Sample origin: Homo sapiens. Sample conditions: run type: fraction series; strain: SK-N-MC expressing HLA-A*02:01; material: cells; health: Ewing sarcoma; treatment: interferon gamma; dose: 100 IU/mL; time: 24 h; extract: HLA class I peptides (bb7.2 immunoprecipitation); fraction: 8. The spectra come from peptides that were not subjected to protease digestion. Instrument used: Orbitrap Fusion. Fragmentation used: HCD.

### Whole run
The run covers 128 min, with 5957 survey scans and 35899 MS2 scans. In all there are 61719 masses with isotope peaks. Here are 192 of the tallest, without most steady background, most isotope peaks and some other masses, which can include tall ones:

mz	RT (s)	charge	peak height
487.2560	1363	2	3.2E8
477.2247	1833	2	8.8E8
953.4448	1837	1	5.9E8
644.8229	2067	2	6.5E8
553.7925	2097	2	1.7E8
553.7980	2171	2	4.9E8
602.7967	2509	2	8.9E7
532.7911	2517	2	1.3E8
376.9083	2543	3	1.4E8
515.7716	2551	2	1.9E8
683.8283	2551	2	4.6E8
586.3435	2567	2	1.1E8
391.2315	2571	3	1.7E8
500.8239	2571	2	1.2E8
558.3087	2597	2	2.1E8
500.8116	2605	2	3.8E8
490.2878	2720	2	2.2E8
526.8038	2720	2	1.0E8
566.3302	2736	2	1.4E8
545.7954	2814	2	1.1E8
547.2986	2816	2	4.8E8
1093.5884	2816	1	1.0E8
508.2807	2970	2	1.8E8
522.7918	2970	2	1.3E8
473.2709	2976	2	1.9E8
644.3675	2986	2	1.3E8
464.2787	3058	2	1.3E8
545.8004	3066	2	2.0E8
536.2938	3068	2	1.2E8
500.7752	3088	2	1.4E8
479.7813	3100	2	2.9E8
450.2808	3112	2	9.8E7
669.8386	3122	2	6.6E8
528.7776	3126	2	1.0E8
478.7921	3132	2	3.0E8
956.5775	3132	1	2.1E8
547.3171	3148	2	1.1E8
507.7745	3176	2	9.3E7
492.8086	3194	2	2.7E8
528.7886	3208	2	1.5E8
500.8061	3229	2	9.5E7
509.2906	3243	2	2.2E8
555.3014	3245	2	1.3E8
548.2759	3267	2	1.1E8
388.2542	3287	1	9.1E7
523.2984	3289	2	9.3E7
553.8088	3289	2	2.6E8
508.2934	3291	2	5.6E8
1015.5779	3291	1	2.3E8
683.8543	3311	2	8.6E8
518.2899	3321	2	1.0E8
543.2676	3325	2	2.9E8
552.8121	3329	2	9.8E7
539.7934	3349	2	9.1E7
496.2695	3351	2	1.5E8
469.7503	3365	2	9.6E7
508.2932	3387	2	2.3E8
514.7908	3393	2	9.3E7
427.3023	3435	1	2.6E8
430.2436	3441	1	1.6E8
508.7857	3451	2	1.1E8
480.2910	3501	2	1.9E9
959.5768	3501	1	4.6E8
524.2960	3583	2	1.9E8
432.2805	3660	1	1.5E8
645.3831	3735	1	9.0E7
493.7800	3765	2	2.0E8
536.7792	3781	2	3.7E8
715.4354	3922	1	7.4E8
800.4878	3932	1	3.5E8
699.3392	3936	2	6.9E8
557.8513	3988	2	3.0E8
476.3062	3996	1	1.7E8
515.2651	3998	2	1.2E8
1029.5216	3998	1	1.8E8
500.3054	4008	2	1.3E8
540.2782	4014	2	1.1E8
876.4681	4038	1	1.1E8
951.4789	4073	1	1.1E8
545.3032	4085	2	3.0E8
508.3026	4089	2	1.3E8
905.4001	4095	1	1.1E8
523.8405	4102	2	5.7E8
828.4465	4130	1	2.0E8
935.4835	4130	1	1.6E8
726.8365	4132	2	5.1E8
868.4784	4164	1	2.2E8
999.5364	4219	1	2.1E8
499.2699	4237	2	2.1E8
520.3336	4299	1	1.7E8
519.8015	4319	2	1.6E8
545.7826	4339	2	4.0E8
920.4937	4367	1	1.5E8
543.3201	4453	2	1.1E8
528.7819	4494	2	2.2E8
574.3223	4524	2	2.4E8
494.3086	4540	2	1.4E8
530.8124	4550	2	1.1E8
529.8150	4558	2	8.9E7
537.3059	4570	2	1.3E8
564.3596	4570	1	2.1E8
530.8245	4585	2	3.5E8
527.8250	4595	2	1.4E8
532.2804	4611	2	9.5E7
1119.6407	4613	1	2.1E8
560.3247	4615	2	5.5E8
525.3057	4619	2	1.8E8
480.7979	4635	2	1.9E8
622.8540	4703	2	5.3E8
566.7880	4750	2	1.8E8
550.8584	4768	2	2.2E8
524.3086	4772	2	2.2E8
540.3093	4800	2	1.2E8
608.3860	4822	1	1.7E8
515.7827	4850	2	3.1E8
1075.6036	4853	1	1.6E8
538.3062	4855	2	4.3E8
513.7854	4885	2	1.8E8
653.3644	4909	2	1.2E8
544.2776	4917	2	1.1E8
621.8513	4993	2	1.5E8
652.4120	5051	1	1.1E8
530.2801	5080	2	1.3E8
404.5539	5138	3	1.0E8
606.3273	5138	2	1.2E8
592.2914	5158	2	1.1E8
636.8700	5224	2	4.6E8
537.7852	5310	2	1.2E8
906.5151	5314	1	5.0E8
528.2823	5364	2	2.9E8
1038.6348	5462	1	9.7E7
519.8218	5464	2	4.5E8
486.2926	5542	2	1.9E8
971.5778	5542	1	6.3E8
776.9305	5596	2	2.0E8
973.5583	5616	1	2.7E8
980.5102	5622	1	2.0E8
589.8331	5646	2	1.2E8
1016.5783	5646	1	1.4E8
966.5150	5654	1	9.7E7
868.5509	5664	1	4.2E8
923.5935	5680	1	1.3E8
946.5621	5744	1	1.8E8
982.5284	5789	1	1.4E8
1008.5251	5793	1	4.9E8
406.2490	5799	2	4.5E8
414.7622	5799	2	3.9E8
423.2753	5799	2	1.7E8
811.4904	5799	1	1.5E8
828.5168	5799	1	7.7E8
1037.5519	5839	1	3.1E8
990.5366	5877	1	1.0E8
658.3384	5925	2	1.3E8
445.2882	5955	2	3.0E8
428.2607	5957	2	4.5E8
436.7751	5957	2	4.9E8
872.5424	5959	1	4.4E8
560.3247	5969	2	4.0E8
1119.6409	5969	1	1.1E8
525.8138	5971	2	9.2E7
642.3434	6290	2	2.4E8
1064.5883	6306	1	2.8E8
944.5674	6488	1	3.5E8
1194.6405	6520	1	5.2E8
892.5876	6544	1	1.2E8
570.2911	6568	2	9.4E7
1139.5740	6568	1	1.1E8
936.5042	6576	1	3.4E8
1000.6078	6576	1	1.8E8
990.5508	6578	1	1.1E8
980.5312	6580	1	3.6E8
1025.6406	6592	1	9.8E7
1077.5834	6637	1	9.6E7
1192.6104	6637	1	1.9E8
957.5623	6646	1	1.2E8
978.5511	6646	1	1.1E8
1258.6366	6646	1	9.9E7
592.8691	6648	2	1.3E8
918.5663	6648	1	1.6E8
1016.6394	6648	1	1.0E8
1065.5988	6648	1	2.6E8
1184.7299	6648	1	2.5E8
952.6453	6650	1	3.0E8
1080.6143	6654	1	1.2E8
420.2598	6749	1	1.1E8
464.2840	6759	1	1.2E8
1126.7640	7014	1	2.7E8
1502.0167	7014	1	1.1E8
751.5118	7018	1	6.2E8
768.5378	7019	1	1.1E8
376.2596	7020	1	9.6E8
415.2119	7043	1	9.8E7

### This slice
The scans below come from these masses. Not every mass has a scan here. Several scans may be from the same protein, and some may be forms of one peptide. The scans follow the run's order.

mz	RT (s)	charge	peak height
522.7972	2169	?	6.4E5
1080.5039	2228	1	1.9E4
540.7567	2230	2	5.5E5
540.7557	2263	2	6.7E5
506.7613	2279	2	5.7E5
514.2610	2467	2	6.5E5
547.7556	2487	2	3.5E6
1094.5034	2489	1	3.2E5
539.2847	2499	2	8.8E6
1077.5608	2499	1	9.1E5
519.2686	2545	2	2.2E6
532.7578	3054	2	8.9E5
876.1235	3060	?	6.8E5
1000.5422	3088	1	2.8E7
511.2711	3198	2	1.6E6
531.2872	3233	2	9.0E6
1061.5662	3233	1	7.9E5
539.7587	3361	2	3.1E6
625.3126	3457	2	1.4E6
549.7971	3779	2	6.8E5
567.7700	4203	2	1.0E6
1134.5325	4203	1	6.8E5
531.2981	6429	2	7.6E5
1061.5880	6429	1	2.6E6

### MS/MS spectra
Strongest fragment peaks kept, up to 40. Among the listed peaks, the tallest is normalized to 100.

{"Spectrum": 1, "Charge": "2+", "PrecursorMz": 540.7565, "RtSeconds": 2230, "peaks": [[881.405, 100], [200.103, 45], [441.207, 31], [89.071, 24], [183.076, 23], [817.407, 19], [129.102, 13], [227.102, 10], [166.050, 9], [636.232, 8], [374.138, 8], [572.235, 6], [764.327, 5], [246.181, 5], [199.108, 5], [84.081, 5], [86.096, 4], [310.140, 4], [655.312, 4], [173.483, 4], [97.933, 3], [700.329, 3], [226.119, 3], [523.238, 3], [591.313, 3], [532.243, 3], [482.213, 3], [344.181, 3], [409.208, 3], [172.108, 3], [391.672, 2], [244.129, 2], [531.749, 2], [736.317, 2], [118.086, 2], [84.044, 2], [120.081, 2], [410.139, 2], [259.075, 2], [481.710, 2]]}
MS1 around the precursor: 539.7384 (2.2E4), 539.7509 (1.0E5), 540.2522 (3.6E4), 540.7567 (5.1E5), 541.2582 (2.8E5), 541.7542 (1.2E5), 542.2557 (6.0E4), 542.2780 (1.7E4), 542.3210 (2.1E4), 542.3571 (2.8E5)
Match: AQPEM[Oxidation]FDKV (prob. 99%)
Peak labels: E-H2O immonium at 84.044, K-NH3 immonium at 84.081, y1 at 118.086, F immonium at 120.081, a2 at 172.108, b2-NH3 at 183.076, internal-PE-CO at 199.108, b2 at 200.103, internal-QP at 226.119, internal-PE at 227.102, internal-DK at 244.129, y2 at 246.181, y3-NH3 at 344.181, internal-PEM[Oxidation] at 374.138, y7-CH4SO^2 at 409.208, internal-M[Oxidation]FD at 410.139, y7^2 at 441.207, b8^2 at 482.213, p-H2O^2 at 531.749, p-NH3^2 at 532.243, y5-CH4SO at 591.313, internal-PEM[Oxidation]FD at 636.232, y5 at 655.312, internal-PEM[Oxidation]FDK at 764.327, y7-CH4SO at 817.407, y7 at 881.405

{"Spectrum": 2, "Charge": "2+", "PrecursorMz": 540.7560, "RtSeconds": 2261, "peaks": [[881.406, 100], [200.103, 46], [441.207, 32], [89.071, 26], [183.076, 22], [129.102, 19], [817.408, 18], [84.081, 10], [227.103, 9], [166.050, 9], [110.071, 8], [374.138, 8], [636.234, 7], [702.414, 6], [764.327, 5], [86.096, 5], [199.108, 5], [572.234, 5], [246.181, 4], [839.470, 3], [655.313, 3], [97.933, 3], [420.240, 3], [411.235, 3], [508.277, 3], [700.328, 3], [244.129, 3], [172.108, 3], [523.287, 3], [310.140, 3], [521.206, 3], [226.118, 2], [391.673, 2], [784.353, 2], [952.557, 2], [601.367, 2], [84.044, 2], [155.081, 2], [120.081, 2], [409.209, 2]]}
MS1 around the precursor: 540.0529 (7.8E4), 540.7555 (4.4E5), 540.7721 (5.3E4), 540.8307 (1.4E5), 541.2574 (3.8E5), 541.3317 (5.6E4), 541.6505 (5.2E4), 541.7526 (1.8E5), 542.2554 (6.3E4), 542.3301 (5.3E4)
Same precursor as scan 1. Recurring here: scan 1's b2, y2, y5, y7 and y7^2.
Match: AQPEM[Oxidation]FDKV (prob. 99%)
Peak labels: E-H2O immonium at 84.044, K-NH3 immonium at 84.081, F immonium at 120.081, a2 at 172.108, b2-NH3 at 183.076, internal-PE-CO at 199.108, b2 at 200.103, internal-QP at 226.118, internal-PE at 227.103, internal-DK at 244.129, y2 at 246.181, internal-PEM[Oxidation] at 374.138, y7-CH4SO^2 at 409.209, y7^2 at 441.207, y4 at 508.277, internal-PEM[Oxidation]F at 521.206, internal-PEM[Oxidation]FD at 636.234, y5 at 655.313, internal-PEM[Oxidation]FDK at 764.327, y6 at 784.353, y7-CH4SO at 817.408, y7 at 881.406

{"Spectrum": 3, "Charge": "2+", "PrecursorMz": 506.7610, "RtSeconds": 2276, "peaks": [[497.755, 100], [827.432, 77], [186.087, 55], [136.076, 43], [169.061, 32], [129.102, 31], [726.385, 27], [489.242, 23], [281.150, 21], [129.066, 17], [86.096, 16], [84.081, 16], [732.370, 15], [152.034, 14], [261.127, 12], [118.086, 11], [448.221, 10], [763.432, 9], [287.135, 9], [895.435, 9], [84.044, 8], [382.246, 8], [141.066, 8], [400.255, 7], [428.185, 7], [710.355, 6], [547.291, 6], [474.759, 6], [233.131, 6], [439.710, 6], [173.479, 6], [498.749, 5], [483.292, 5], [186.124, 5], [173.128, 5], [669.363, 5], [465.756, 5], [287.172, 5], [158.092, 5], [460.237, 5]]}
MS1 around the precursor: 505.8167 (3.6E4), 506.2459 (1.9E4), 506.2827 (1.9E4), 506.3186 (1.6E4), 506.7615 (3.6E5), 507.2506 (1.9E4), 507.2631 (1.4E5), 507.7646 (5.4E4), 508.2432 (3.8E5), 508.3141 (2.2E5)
Match: GQTGKLM[Oxidation]YV (prob. 99%)
Peak labels: Q-NH3 immonium at 84.044, K-NH3 immonium at 84.081, L/I immonium at 86.096, y1 at 118.086, Y immonium at 136.076, a2 at 158.092, b2-NH3 at 169.061, b2 at 186.087, internal-GK at 186.124, internal-LM[Oxidation]-CO at 233.131, internal-LM[Oxidation] at 261.127, y2 at 281.150, b3 at 287.135, internal-TGK at 287.172, internal-TGKL at 400.255, y3 at 428.185, b8-NH3^2 at 439.710, b8^2 at 448.221, p-CH4SO^2 at 474.759, p-H2O^2 at 497.755, y5 at 669.363, y6 at 726.385, b7 at 732.370, y7-CH4SO at 763.432, y7 at 827.432, b8 at 895.435

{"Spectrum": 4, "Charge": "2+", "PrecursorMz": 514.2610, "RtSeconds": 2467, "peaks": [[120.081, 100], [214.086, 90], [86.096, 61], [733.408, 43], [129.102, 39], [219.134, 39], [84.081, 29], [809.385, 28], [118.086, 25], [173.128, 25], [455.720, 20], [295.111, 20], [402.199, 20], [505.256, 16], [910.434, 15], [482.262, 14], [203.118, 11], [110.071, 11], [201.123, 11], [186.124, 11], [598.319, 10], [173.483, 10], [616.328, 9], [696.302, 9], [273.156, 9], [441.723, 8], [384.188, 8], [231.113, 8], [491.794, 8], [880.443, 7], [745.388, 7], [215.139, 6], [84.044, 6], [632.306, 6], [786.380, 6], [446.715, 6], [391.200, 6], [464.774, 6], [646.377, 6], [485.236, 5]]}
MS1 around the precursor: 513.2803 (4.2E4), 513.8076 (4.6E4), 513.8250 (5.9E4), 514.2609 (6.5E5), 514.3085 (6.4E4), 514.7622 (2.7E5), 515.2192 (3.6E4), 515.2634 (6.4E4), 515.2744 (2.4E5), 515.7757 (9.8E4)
Match: FM[Oxidation]SGKEITV (prob. 99%)
Peak labels: E-H2O immonium at 84.044, K-NH3 immonium at 84.081, L/I immonium at 86.096, y1 at 118.086, F immonium at 120.081, internal-GK at 186.124, y2-H2O at 201.123, internal-IT at 215.139, y2 at 219.134, b2-CH4SO at 231.113, internal-SGK at 273.156, b2 at 295.111, internal-SGKE at 402.199, b8-H2O^2 at 446.715, b8^2 at 455.720, p-CH4SO^2 at 482.262, p-H2O^2 at 505.256, b6-CH4SO at 632.306, y6 at 646.377, b6 at 696.302, y7 at 733.408, b7-CH4SO at 745.388, b7 at 809.385, y8 at 880.443, b8 at 910.434

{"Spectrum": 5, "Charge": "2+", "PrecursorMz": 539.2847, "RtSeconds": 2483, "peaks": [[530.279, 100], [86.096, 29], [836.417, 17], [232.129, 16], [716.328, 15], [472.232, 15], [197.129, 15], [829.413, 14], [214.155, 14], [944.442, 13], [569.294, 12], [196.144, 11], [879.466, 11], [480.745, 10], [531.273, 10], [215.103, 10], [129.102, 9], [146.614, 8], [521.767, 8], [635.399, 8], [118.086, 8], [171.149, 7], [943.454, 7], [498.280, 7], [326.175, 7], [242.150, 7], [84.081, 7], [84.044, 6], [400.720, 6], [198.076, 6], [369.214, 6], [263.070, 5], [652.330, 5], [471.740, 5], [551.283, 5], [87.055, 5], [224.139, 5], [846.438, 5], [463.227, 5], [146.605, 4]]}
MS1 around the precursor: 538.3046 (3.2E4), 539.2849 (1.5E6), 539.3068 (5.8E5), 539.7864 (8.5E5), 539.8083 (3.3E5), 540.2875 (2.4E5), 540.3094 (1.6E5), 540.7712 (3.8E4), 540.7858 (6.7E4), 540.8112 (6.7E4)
Match: QLTKDM[Oxidation]INV (prob. 90%)
Peak labels: Q-NH3 immonium at 84.044, K-NH3 immonium at 84.081, L/I immonium at 86.096, N immonium at 87.055, y1 at 118.086, a2 at 214.155, y2-NH3 at 215.103, b2-H2O at 224.139, y2 at 232.129, b2 at 242.150, internal-DM[Oxidation] at 263.070, b8-H2O^2 at 471.740, b8-NH3^2 at 472.232, b8^2 at 480.745, p-H2O^2 at 530.279, b5-NH3 at 569.294, b6-NH3 at 716.328, b7-NH3 at 829.413, y7 at 836.417, b7 at 846.438, b8-NH3 at 943.454

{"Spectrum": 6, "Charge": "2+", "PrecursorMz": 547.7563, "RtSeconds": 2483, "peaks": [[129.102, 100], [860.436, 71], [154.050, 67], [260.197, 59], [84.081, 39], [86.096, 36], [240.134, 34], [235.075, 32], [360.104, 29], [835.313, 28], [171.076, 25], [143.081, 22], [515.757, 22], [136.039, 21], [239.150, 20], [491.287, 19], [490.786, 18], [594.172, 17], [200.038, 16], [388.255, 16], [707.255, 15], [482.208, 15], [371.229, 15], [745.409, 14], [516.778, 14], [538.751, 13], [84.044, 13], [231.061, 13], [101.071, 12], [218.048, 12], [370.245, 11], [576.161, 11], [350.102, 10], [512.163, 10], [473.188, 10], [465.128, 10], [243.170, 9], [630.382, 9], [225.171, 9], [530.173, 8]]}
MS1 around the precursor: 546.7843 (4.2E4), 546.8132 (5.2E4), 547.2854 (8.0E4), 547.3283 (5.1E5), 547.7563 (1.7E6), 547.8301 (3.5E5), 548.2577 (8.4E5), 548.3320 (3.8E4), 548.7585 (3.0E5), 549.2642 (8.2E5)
Match: SM[Oxidation]DDEIQKL (prob. 99%)
Peak labels: E-H2O immonium at 84.044, K-NH3 immonium at 84.081, L/I immonium at 86.096, Q immonium at 101.071, b2-CH4SO at 171.076, internal-DD at 231.061, b2 at 235.075, y2-NH3 at 243.170, y2 at 260.197, b3 at 350.102, internal-DDE at 360.104, y3-H2O at 370.245, y3-NH3 at 371.229, y3 at 388.255, b4 at 465.128, internal-DDEI at 473.188, b8^2 at 482.208, p-CH4SO^2 at 515.757, b5-CH4SO at 530.173, p-H2O^2 at 538.751, b5-H2O at 576.161, b5 at 594.172, y5 at 630.382, b6 at 707.255, y6 at 745.409, b7 at 835.313, y7 at 860.436

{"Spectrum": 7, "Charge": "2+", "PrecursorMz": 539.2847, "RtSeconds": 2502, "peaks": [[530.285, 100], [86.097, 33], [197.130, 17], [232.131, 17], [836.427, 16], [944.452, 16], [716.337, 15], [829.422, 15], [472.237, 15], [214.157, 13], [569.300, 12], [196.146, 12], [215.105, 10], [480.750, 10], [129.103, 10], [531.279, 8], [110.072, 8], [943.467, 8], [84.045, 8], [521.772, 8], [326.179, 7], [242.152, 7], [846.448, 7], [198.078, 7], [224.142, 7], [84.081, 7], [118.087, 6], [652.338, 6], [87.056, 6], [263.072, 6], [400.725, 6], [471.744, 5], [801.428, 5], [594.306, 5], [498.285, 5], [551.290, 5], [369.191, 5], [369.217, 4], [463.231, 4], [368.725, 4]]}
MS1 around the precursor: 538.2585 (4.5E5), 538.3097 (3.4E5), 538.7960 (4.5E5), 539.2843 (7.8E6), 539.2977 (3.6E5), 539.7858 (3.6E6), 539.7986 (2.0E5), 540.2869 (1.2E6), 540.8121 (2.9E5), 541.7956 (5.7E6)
Same precursor as scan 5 and at about the same time. The peaks in common include that scan's b2, b7, b8^2, y1, y2 and y7.
Match: QLTKDM[Oxidation]INV (prob. 90%)
Peak labels: Q-NH3 immonium at 84.045, K-NH3 immonium at 84.081, L/I immonium at 86.097, N immonium at 87.056, y1 at 118.087, a2 at 214.157, y2-NH3 at 215.105, b2-H2O at 224.142, y2 at 232.131, b2 at 242.152, internal-DM[Oxidation] at 263.072, b8-H2O^2 at 471.744, b8-NH3^2 at 472.237, b8^2 at 480.750, p-H2O^2 at 530.285, b5-NH3 at 569.300, b6-NH3 at 716.337, b7-NH3 at 829.422, y7 at 836.427, b7 at 846.448, b8-NH3 at 943.467

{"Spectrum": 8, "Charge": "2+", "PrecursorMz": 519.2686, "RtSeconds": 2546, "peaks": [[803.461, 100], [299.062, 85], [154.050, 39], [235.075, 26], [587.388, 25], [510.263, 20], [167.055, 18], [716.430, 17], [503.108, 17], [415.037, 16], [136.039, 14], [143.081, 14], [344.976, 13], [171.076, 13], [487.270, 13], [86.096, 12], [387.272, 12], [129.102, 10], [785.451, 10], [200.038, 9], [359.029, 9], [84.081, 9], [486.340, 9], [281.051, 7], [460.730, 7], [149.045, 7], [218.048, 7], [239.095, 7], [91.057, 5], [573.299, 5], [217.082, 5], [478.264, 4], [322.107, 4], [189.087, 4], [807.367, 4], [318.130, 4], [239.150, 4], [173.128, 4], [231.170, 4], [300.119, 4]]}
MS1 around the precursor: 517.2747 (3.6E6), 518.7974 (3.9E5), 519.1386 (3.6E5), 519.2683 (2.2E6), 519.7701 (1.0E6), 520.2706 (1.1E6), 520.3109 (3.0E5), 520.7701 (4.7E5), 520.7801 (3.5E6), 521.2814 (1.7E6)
Match: SM[Oxidation]SETVRLV (prob. 99%)
Peak labels: L/I immonium at 86.096, b2-CH4SO at 171.076, internal-SE-CO at 189.087, internal-SE at 217.082, y2 at 231.170, b2 at 235.075, internal-SET-H2O at 300.119, internal-SET at 318.130, b3 at 322.107, y3 at 387.272, b8^2 at 460.730, y4 at 486.340, p-CH4SO^2 at 487.270, p-H2O^2 at 510.263, y5 at 587.388, y6 at 716.430, y7-H2O at 785.451, y7 at 803.461, b7 at 807.367

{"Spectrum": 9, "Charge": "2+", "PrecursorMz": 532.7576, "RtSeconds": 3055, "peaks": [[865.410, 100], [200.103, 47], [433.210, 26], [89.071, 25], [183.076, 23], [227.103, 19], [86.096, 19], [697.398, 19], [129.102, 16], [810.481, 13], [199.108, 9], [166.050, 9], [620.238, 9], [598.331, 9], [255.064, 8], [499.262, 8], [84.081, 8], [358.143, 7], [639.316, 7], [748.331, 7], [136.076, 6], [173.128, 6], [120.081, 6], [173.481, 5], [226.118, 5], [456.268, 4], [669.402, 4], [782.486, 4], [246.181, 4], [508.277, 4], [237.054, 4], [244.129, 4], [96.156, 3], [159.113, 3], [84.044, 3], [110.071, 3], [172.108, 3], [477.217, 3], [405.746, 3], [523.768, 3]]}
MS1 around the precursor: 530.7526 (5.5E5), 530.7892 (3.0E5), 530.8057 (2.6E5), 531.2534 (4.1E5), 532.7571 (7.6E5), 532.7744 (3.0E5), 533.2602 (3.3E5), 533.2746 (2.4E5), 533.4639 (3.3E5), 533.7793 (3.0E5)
Against scan 2, the neutral mass is about 16.00 Da lighter. The peaks in common include that scan's b2, y2 and y4. Moved by the same mass, divided by the ion's charge: scan 2's y5 to 639.316, y7 to 865.410, y7^2 to 433.210.
Match: AQPEMFDKV (prob. 99%)
Peak labels: E-H2O immonium at 84.044, K-NH3 immonium at 84.081, F immonium at 120.081, a2 at 172.108, b2-NH3 at 183.076, internal-PE-CO at 199.108, b2 at 200.103, internal-QP at 226.118, internal-PE at 227.103, internal-DK at 244.129, y2 at 246.181, internal-PEM at 358.143, y7^2 at 433.210, y4 at 508.277, internal-PEMFD at 620.238, y5 at 639.316, internal-PEMFDK at 748.331, y7 at 865.410

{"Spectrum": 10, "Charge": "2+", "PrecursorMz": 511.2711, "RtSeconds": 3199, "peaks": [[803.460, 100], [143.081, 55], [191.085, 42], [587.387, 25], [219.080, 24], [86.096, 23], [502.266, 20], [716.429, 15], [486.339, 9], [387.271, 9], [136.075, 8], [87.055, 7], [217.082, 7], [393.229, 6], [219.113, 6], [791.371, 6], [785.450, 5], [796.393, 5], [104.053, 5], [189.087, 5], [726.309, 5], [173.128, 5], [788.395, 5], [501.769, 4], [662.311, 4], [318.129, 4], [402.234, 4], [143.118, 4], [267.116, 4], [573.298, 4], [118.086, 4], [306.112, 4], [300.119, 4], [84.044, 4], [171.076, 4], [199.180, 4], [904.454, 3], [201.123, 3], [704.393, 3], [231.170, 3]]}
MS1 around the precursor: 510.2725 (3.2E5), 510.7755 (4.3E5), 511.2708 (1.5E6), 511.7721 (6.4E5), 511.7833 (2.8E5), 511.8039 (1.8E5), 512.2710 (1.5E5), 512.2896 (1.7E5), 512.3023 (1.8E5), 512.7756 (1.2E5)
Against scan 8, this peptide measures about 16.00 Da lighter. Recurring here: scan 8's y2, y3, y4, y5, y6 and y7. Moved by the same mass: scan 8's b2 to 219.080, b3 to 306.112, b7 to 791.371.
Match: SMSETVRLV (prob. 99%)
Peak labels: E-H2O immonium at 84.044, L/I immonium at 86.096, M immonium at 104.053, y1 at 118.086, internal-TV-CO at 173.128, internal-SE-CO at 189.087, a2 at 191.085, internal-TV at 201.123, internal-SE at 217.082, b2 at 219.080, y2 at 231.170, internal-SET-H2O at 300.119, b3 at 306.112, internal-SET at 318.129, y3 at 387.271, y7-H2O^2 at 393.229, y7^2 at 402.234, y4 at 486.339, p-H2O^2 at 502.266, y5 at 587.387, y6 at 716.429, y7-H2O at 785.450, b7 at 791.371, y7 at 803.460, b8 at 904.454

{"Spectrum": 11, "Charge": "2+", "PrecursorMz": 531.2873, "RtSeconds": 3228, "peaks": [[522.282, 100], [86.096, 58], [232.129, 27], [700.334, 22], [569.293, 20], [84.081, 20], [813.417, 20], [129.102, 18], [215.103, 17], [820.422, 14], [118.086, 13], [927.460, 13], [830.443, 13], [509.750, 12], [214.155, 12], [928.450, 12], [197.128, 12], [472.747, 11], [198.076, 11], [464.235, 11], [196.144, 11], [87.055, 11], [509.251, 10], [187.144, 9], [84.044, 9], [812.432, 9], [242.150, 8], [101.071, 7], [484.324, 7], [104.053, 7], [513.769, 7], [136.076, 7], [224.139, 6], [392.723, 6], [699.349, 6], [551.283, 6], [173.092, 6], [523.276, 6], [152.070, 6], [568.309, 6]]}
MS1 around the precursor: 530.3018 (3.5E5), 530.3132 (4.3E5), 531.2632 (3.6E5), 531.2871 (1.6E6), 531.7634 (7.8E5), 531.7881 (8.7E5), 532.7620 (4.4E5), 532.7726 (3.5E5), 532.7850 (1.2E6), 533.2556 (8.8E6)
Relative to scan 5, the neutral mass is about 15.99 Da lighter. The peaks in common include that scan's b2, y1 and y2. Moved by the same mass, divided by the ion's charge: scan 5's b7 to 830.443, b8^2 to 472.747, y7 to 820.422.
Match: QLTKDMINV (prob. 90%)
Peak labels: Q-NH3 immonium at 84.044, K-NH3 immonium at 84.081, L/I immonium at 86.096, N immonium at 87.055, a1 at 101.071, M immonium at 104.053, y1 at 118.086, a2 at 214.155, y2-NH3 at 215.103, b2-H2O at 224.139, y2 at 232.129, b2 at 242.150, b8-NH3^2 at 464.235, b8^2 at 472.747, p-H2O^2 at 522.282, b5-H2O at 568.309, b5-NH3 at 569.293, b6-H2O at 699.349, b6-NH3 at 700.334, b7-H2O at 812.432, b7-NH3 at 813.417, y7 at 820.422, b7 at 830.443, b8-NH3 at 927.460

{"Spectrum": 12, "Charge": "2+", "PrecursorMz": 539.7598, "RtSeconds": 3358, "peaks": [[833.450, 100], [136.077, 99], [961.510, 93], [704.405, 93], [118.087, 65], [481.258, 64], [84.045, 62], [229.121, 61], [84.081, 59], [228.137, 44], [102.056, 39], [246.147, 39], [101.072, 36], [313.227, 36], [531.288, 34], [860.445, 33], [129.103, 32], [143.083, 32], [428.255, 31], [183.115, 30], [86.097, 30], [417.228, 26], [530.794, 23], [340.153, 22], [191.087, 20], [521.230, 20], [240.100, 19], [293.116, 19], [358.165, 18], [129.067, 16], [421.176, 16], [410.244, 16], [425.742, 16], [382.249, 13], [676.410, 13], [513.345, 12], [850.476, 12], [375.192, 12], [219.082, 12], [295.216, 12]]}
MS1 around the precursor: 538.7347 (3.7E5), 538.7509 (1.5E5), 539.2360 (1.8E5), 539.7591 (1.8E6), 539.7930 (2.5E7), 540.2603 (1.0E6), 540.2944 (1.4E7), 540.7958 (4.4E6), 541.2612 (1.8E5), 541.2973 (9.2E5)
Match: SMDDEIQKL (prob. 60%)
Peak labels: E-H2O immonium at 84.045, K-NH3 immonium at 84.081, L/I immonium at 86.097, Q immonium at 101.072, E immonium at 102.056, a2 at 191.087, b2 at 219.082, y7 at 860.445

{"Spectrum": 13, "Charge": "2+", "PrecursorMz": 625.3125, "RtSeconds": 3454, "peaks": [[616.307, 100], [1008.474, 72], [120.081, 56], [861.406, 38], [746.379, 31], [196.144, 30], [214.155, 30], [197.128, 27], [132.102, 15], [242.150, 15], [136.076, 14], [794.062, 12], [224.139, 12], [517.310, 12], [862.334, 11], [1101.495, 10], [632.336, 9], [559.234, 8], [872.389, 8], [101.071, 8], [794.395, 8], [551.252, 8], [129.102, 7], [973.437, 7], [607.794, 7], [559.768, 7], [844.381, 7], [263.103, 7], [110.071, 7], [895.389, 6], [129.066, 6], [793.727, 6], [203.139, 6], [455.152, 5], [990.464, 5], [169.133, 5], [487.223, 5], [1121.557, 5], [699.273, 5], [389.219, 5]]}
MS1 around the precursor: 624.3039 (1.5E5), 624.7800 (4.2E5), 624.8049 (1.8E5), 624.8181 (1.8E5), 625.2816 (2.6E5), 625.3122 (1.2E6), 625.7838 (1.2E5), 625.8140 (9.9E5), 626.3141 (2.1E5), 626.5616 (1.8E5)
Match: QLFDNDRTQL (prob. 99%)
Peak labels: a1 at 101.071, F immonium at 120.081, y1 at 132.102, a2 at 214.155, b2-H2O at 224.139, b2 at 242.150, internal-FD at 263.103, b3 at 389.219, b4-NH3 at 487.223, y4 at 517.310, b9-NH3^2 at 551.252, b9^2 at 559.768, p-H2O^2 at 616.307, y5 at 632.336, y6 at 746.379, y7-NH3 at 844.381, y7 at 861.406, b7-NH3 at 872.389, b8-NH3 at 973.437, b8 at 990.464, y8 at 1008.474, b9-NH3 at 1101.495, y9 at 1121.557

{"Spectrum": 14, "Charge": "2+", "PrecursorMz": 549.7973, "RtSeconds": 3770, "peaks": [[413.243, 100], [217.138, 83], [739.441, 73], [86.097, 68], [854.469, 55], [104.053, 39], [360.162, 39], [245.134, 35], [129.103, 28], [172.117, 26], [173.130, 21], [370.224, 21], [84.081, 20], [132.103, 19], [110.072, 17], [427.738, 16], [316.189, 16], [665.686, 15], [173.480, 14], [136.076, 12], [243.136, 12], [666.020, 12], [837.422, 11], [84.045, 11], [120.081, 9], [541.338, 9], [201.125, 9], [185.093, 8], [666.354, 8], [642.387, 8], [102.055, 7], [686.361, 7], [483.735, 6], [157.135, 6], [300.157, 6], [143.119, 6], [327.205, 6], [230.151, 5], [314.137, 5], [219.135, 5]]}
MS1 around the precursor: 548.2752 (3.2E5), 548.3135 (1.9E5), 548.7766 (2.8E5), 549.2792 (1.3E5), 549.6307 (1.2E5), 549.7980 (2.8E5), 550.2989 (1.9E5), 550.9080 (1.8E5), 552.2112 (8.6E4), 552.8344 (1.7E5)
Match: MLDPTKPPSL (prob. 99%)
Peak labels: K-NH3 immonium at 84.081, L/I immonium at 86.097, M immonium at 104.053, y1 at 132.103, internal-PS at 185.093, y2-H2O at 201.125, a2 at 217.138, y2 at 219.135, internal-TK at 230.151, b2 at 245.134, internal-DPT at 314.137, y3 at 316.189, internal-PTK at 327.205, b3 at 360.162, y7^2 at 370.224, y4 at 413.243, y8^2 at 427.738, y5 at 541.338, y6 at 642.387, b6 at 686.361, y7 at 739.441, y8 at 854.469

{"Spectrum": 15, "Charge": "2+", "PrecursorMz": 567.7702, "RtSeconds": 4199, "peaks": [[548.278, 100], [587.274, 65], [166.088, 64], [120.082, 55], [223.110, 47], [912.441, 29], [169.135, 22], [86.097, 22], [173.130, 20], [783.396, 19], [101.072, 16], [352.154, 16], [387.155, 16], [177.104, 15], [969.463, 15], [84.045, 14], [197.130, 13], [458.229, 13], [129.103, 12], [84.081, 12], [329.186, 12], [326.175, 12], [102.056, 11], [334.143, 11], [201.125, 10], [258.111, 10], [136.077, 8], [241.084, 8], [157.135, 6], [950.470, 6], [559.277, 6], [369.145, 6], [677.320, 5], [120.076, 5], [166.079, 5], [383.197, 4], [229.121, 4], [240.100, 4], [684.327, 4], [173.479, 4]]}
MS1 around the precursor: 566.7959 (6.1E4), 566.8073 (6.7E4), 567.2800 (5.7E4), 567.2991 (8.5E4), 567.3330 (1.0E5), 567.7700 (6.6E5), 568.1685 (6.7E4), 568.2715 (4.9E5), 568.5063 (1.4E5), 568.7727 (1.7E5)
Match: SLQEEPVEGF (prob. 99%)
Peak labels: E-H2O immonium at 84.045, L/I immonium at 86.097, Q immonium at 101.072, E immonium at 102.056, F immonium at 120.082, y1 at 166.088, internal-PV-CO at 169.135, a2 at 173.130, internal-PV at 197.130, b2 at 201.125, y2 at 223.110, internal-VE at 229.121, internal-QE-H2O at 240.100, internal-QE at 258.111, internal-EPV at 326.175, b3 at 329.186, y3-H2O at 334.143, y3 at 352.154, internal-QEE-H2O at 369.145, internal-PVEG at 383.197, internal-QEE at 387.155, b4 at 458.229, y5 at 548.278, a5 at 559.277, b5 at 587.274, y6 at 677.320, b6 at 684.327, b7 at 783.396, b8 at 912.441, b9 at 969.463

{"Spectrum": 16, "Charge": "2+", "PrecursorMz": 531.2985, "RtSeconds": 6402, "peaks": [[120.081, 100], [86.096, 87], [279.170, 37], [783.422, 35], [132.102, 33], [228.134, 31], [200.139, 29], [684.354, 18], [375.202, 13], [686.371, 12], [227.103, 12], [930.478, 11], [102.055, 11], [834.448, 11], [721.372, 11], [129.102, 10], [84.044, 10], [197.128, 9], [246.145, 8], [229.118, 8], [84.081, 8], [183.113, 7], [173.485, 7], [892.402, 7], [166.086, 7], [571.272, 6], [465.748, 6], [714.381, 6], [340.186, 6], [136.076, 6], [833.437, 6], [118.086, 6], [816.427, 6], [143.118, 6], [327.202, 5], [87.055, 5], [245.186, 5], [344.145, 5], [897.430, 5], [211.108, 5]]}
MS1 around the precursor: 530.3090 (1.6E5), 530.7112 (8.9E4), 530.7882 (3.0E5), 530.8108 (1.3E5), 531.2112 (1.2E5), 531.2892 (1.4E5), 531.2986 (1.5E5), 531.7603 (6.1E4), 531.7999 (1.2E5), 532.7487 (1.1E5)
Match: VQVEDIVFL (prob. 99%)
Peak labels: E-H2O immonium at 84.044, L/I immonium at 86.096, E immonium at 102.055, F immonium at 120.081, y1 at 132.102, a2 at 200.139, b2-NH3 at 211.108, b2 at 228.134, internal-VE at 229.118, y2 at 279.170, b3 at 327.202, internal-VED at 344.145, b5 at 571.272, b6 at 684.354, b7 at 783.422
Likely also present: NLFPELTNL, 2+, precursor 530.79. Ions: y2 at 246.145, b3 at 375.202, y6 at 686.371, b6 at 714.381, y7 at 833.437

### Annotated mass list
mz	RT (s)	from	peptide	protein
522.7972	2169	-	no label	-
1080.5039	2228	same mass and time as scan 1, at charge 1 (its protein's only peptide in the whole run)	AQPEM[Oxidation]FDKV	NSUN3 (rests on one peptide)
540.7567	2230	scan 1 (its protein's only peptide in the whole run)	AQPEM[Oxidation]FDKV	NSUN3 (rests on one peptide)
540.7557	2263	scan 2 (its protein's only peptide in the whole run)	AQPEM[Oxidation]FDKV	NSUN3 (rests on one peptide)
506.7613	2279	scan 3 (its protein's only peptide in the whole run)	GQTGKLM[Oxidation]YV	MED20 (rests on one peptide)
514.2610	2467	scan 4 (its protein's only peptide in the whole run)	FM[Oxidation]SGKEITV	KIF14 (rests on one peptide)
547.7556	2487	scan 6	SM[Oxidation]DDEIQKL	GFPT1
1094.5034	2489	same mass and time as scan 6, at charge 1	SM[Oxidation]DDEIQKL	GFPT1
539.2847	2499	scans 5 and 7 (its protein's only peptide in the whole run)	QLTKDM[Oxidation]INV	GARS1 (rests on one peptide)
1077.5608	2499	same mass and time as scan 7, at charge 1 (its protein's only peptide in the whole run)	QLTKDM[Oxidation]INV	GARS1 (rests on one peptide)
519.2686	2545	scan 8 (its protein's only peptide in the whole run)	SM[Oxidation]SETVRLV	LMAN1 (rests on one peptide)
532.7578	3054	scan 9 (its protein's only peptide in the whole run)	AQPEMFDKV	NSUN3 (rests on one peptide)
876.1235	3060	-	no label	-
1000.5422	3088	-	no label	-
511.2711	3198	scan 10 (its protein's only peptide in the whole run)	SMSETVRLV	LMAN1 (rests on one peptide)
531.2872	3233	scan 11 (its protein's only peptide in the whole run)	QLTKDMINV	GARS1 (rests on one peptide)
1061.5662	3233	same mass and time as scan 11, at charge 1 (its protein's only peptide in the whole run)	QLTKDMINV	GARS1 (rests on one peptide)
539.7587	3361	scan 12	SMDDEIQKL (uncertain)	GFPT1, if the peptide is right
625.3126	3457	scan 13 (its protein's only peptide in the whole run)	QLFDNDRTQL	NUTF2 (rests on one peptide)
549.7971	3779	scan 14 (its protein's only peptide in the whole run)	MLDPTKPPSL	ULBP1 (rests on one peptide)
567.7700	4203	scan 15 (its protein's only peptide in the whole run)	SLQEEPVEGF	UBE2R2 (rests on one peptide)
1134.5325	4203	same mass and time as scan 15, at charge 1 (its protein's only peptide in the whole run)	SLQEEPVEGF	UBE2R2 (rests on one peptide)
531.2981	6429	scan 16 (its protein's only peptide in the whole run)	VQVEDIVFL	TAF13 (rests on one peptide)
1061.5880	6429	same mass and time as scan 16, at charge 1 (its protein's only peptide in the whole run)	VQVEDIVFL	TAF13 (rests on one peptide)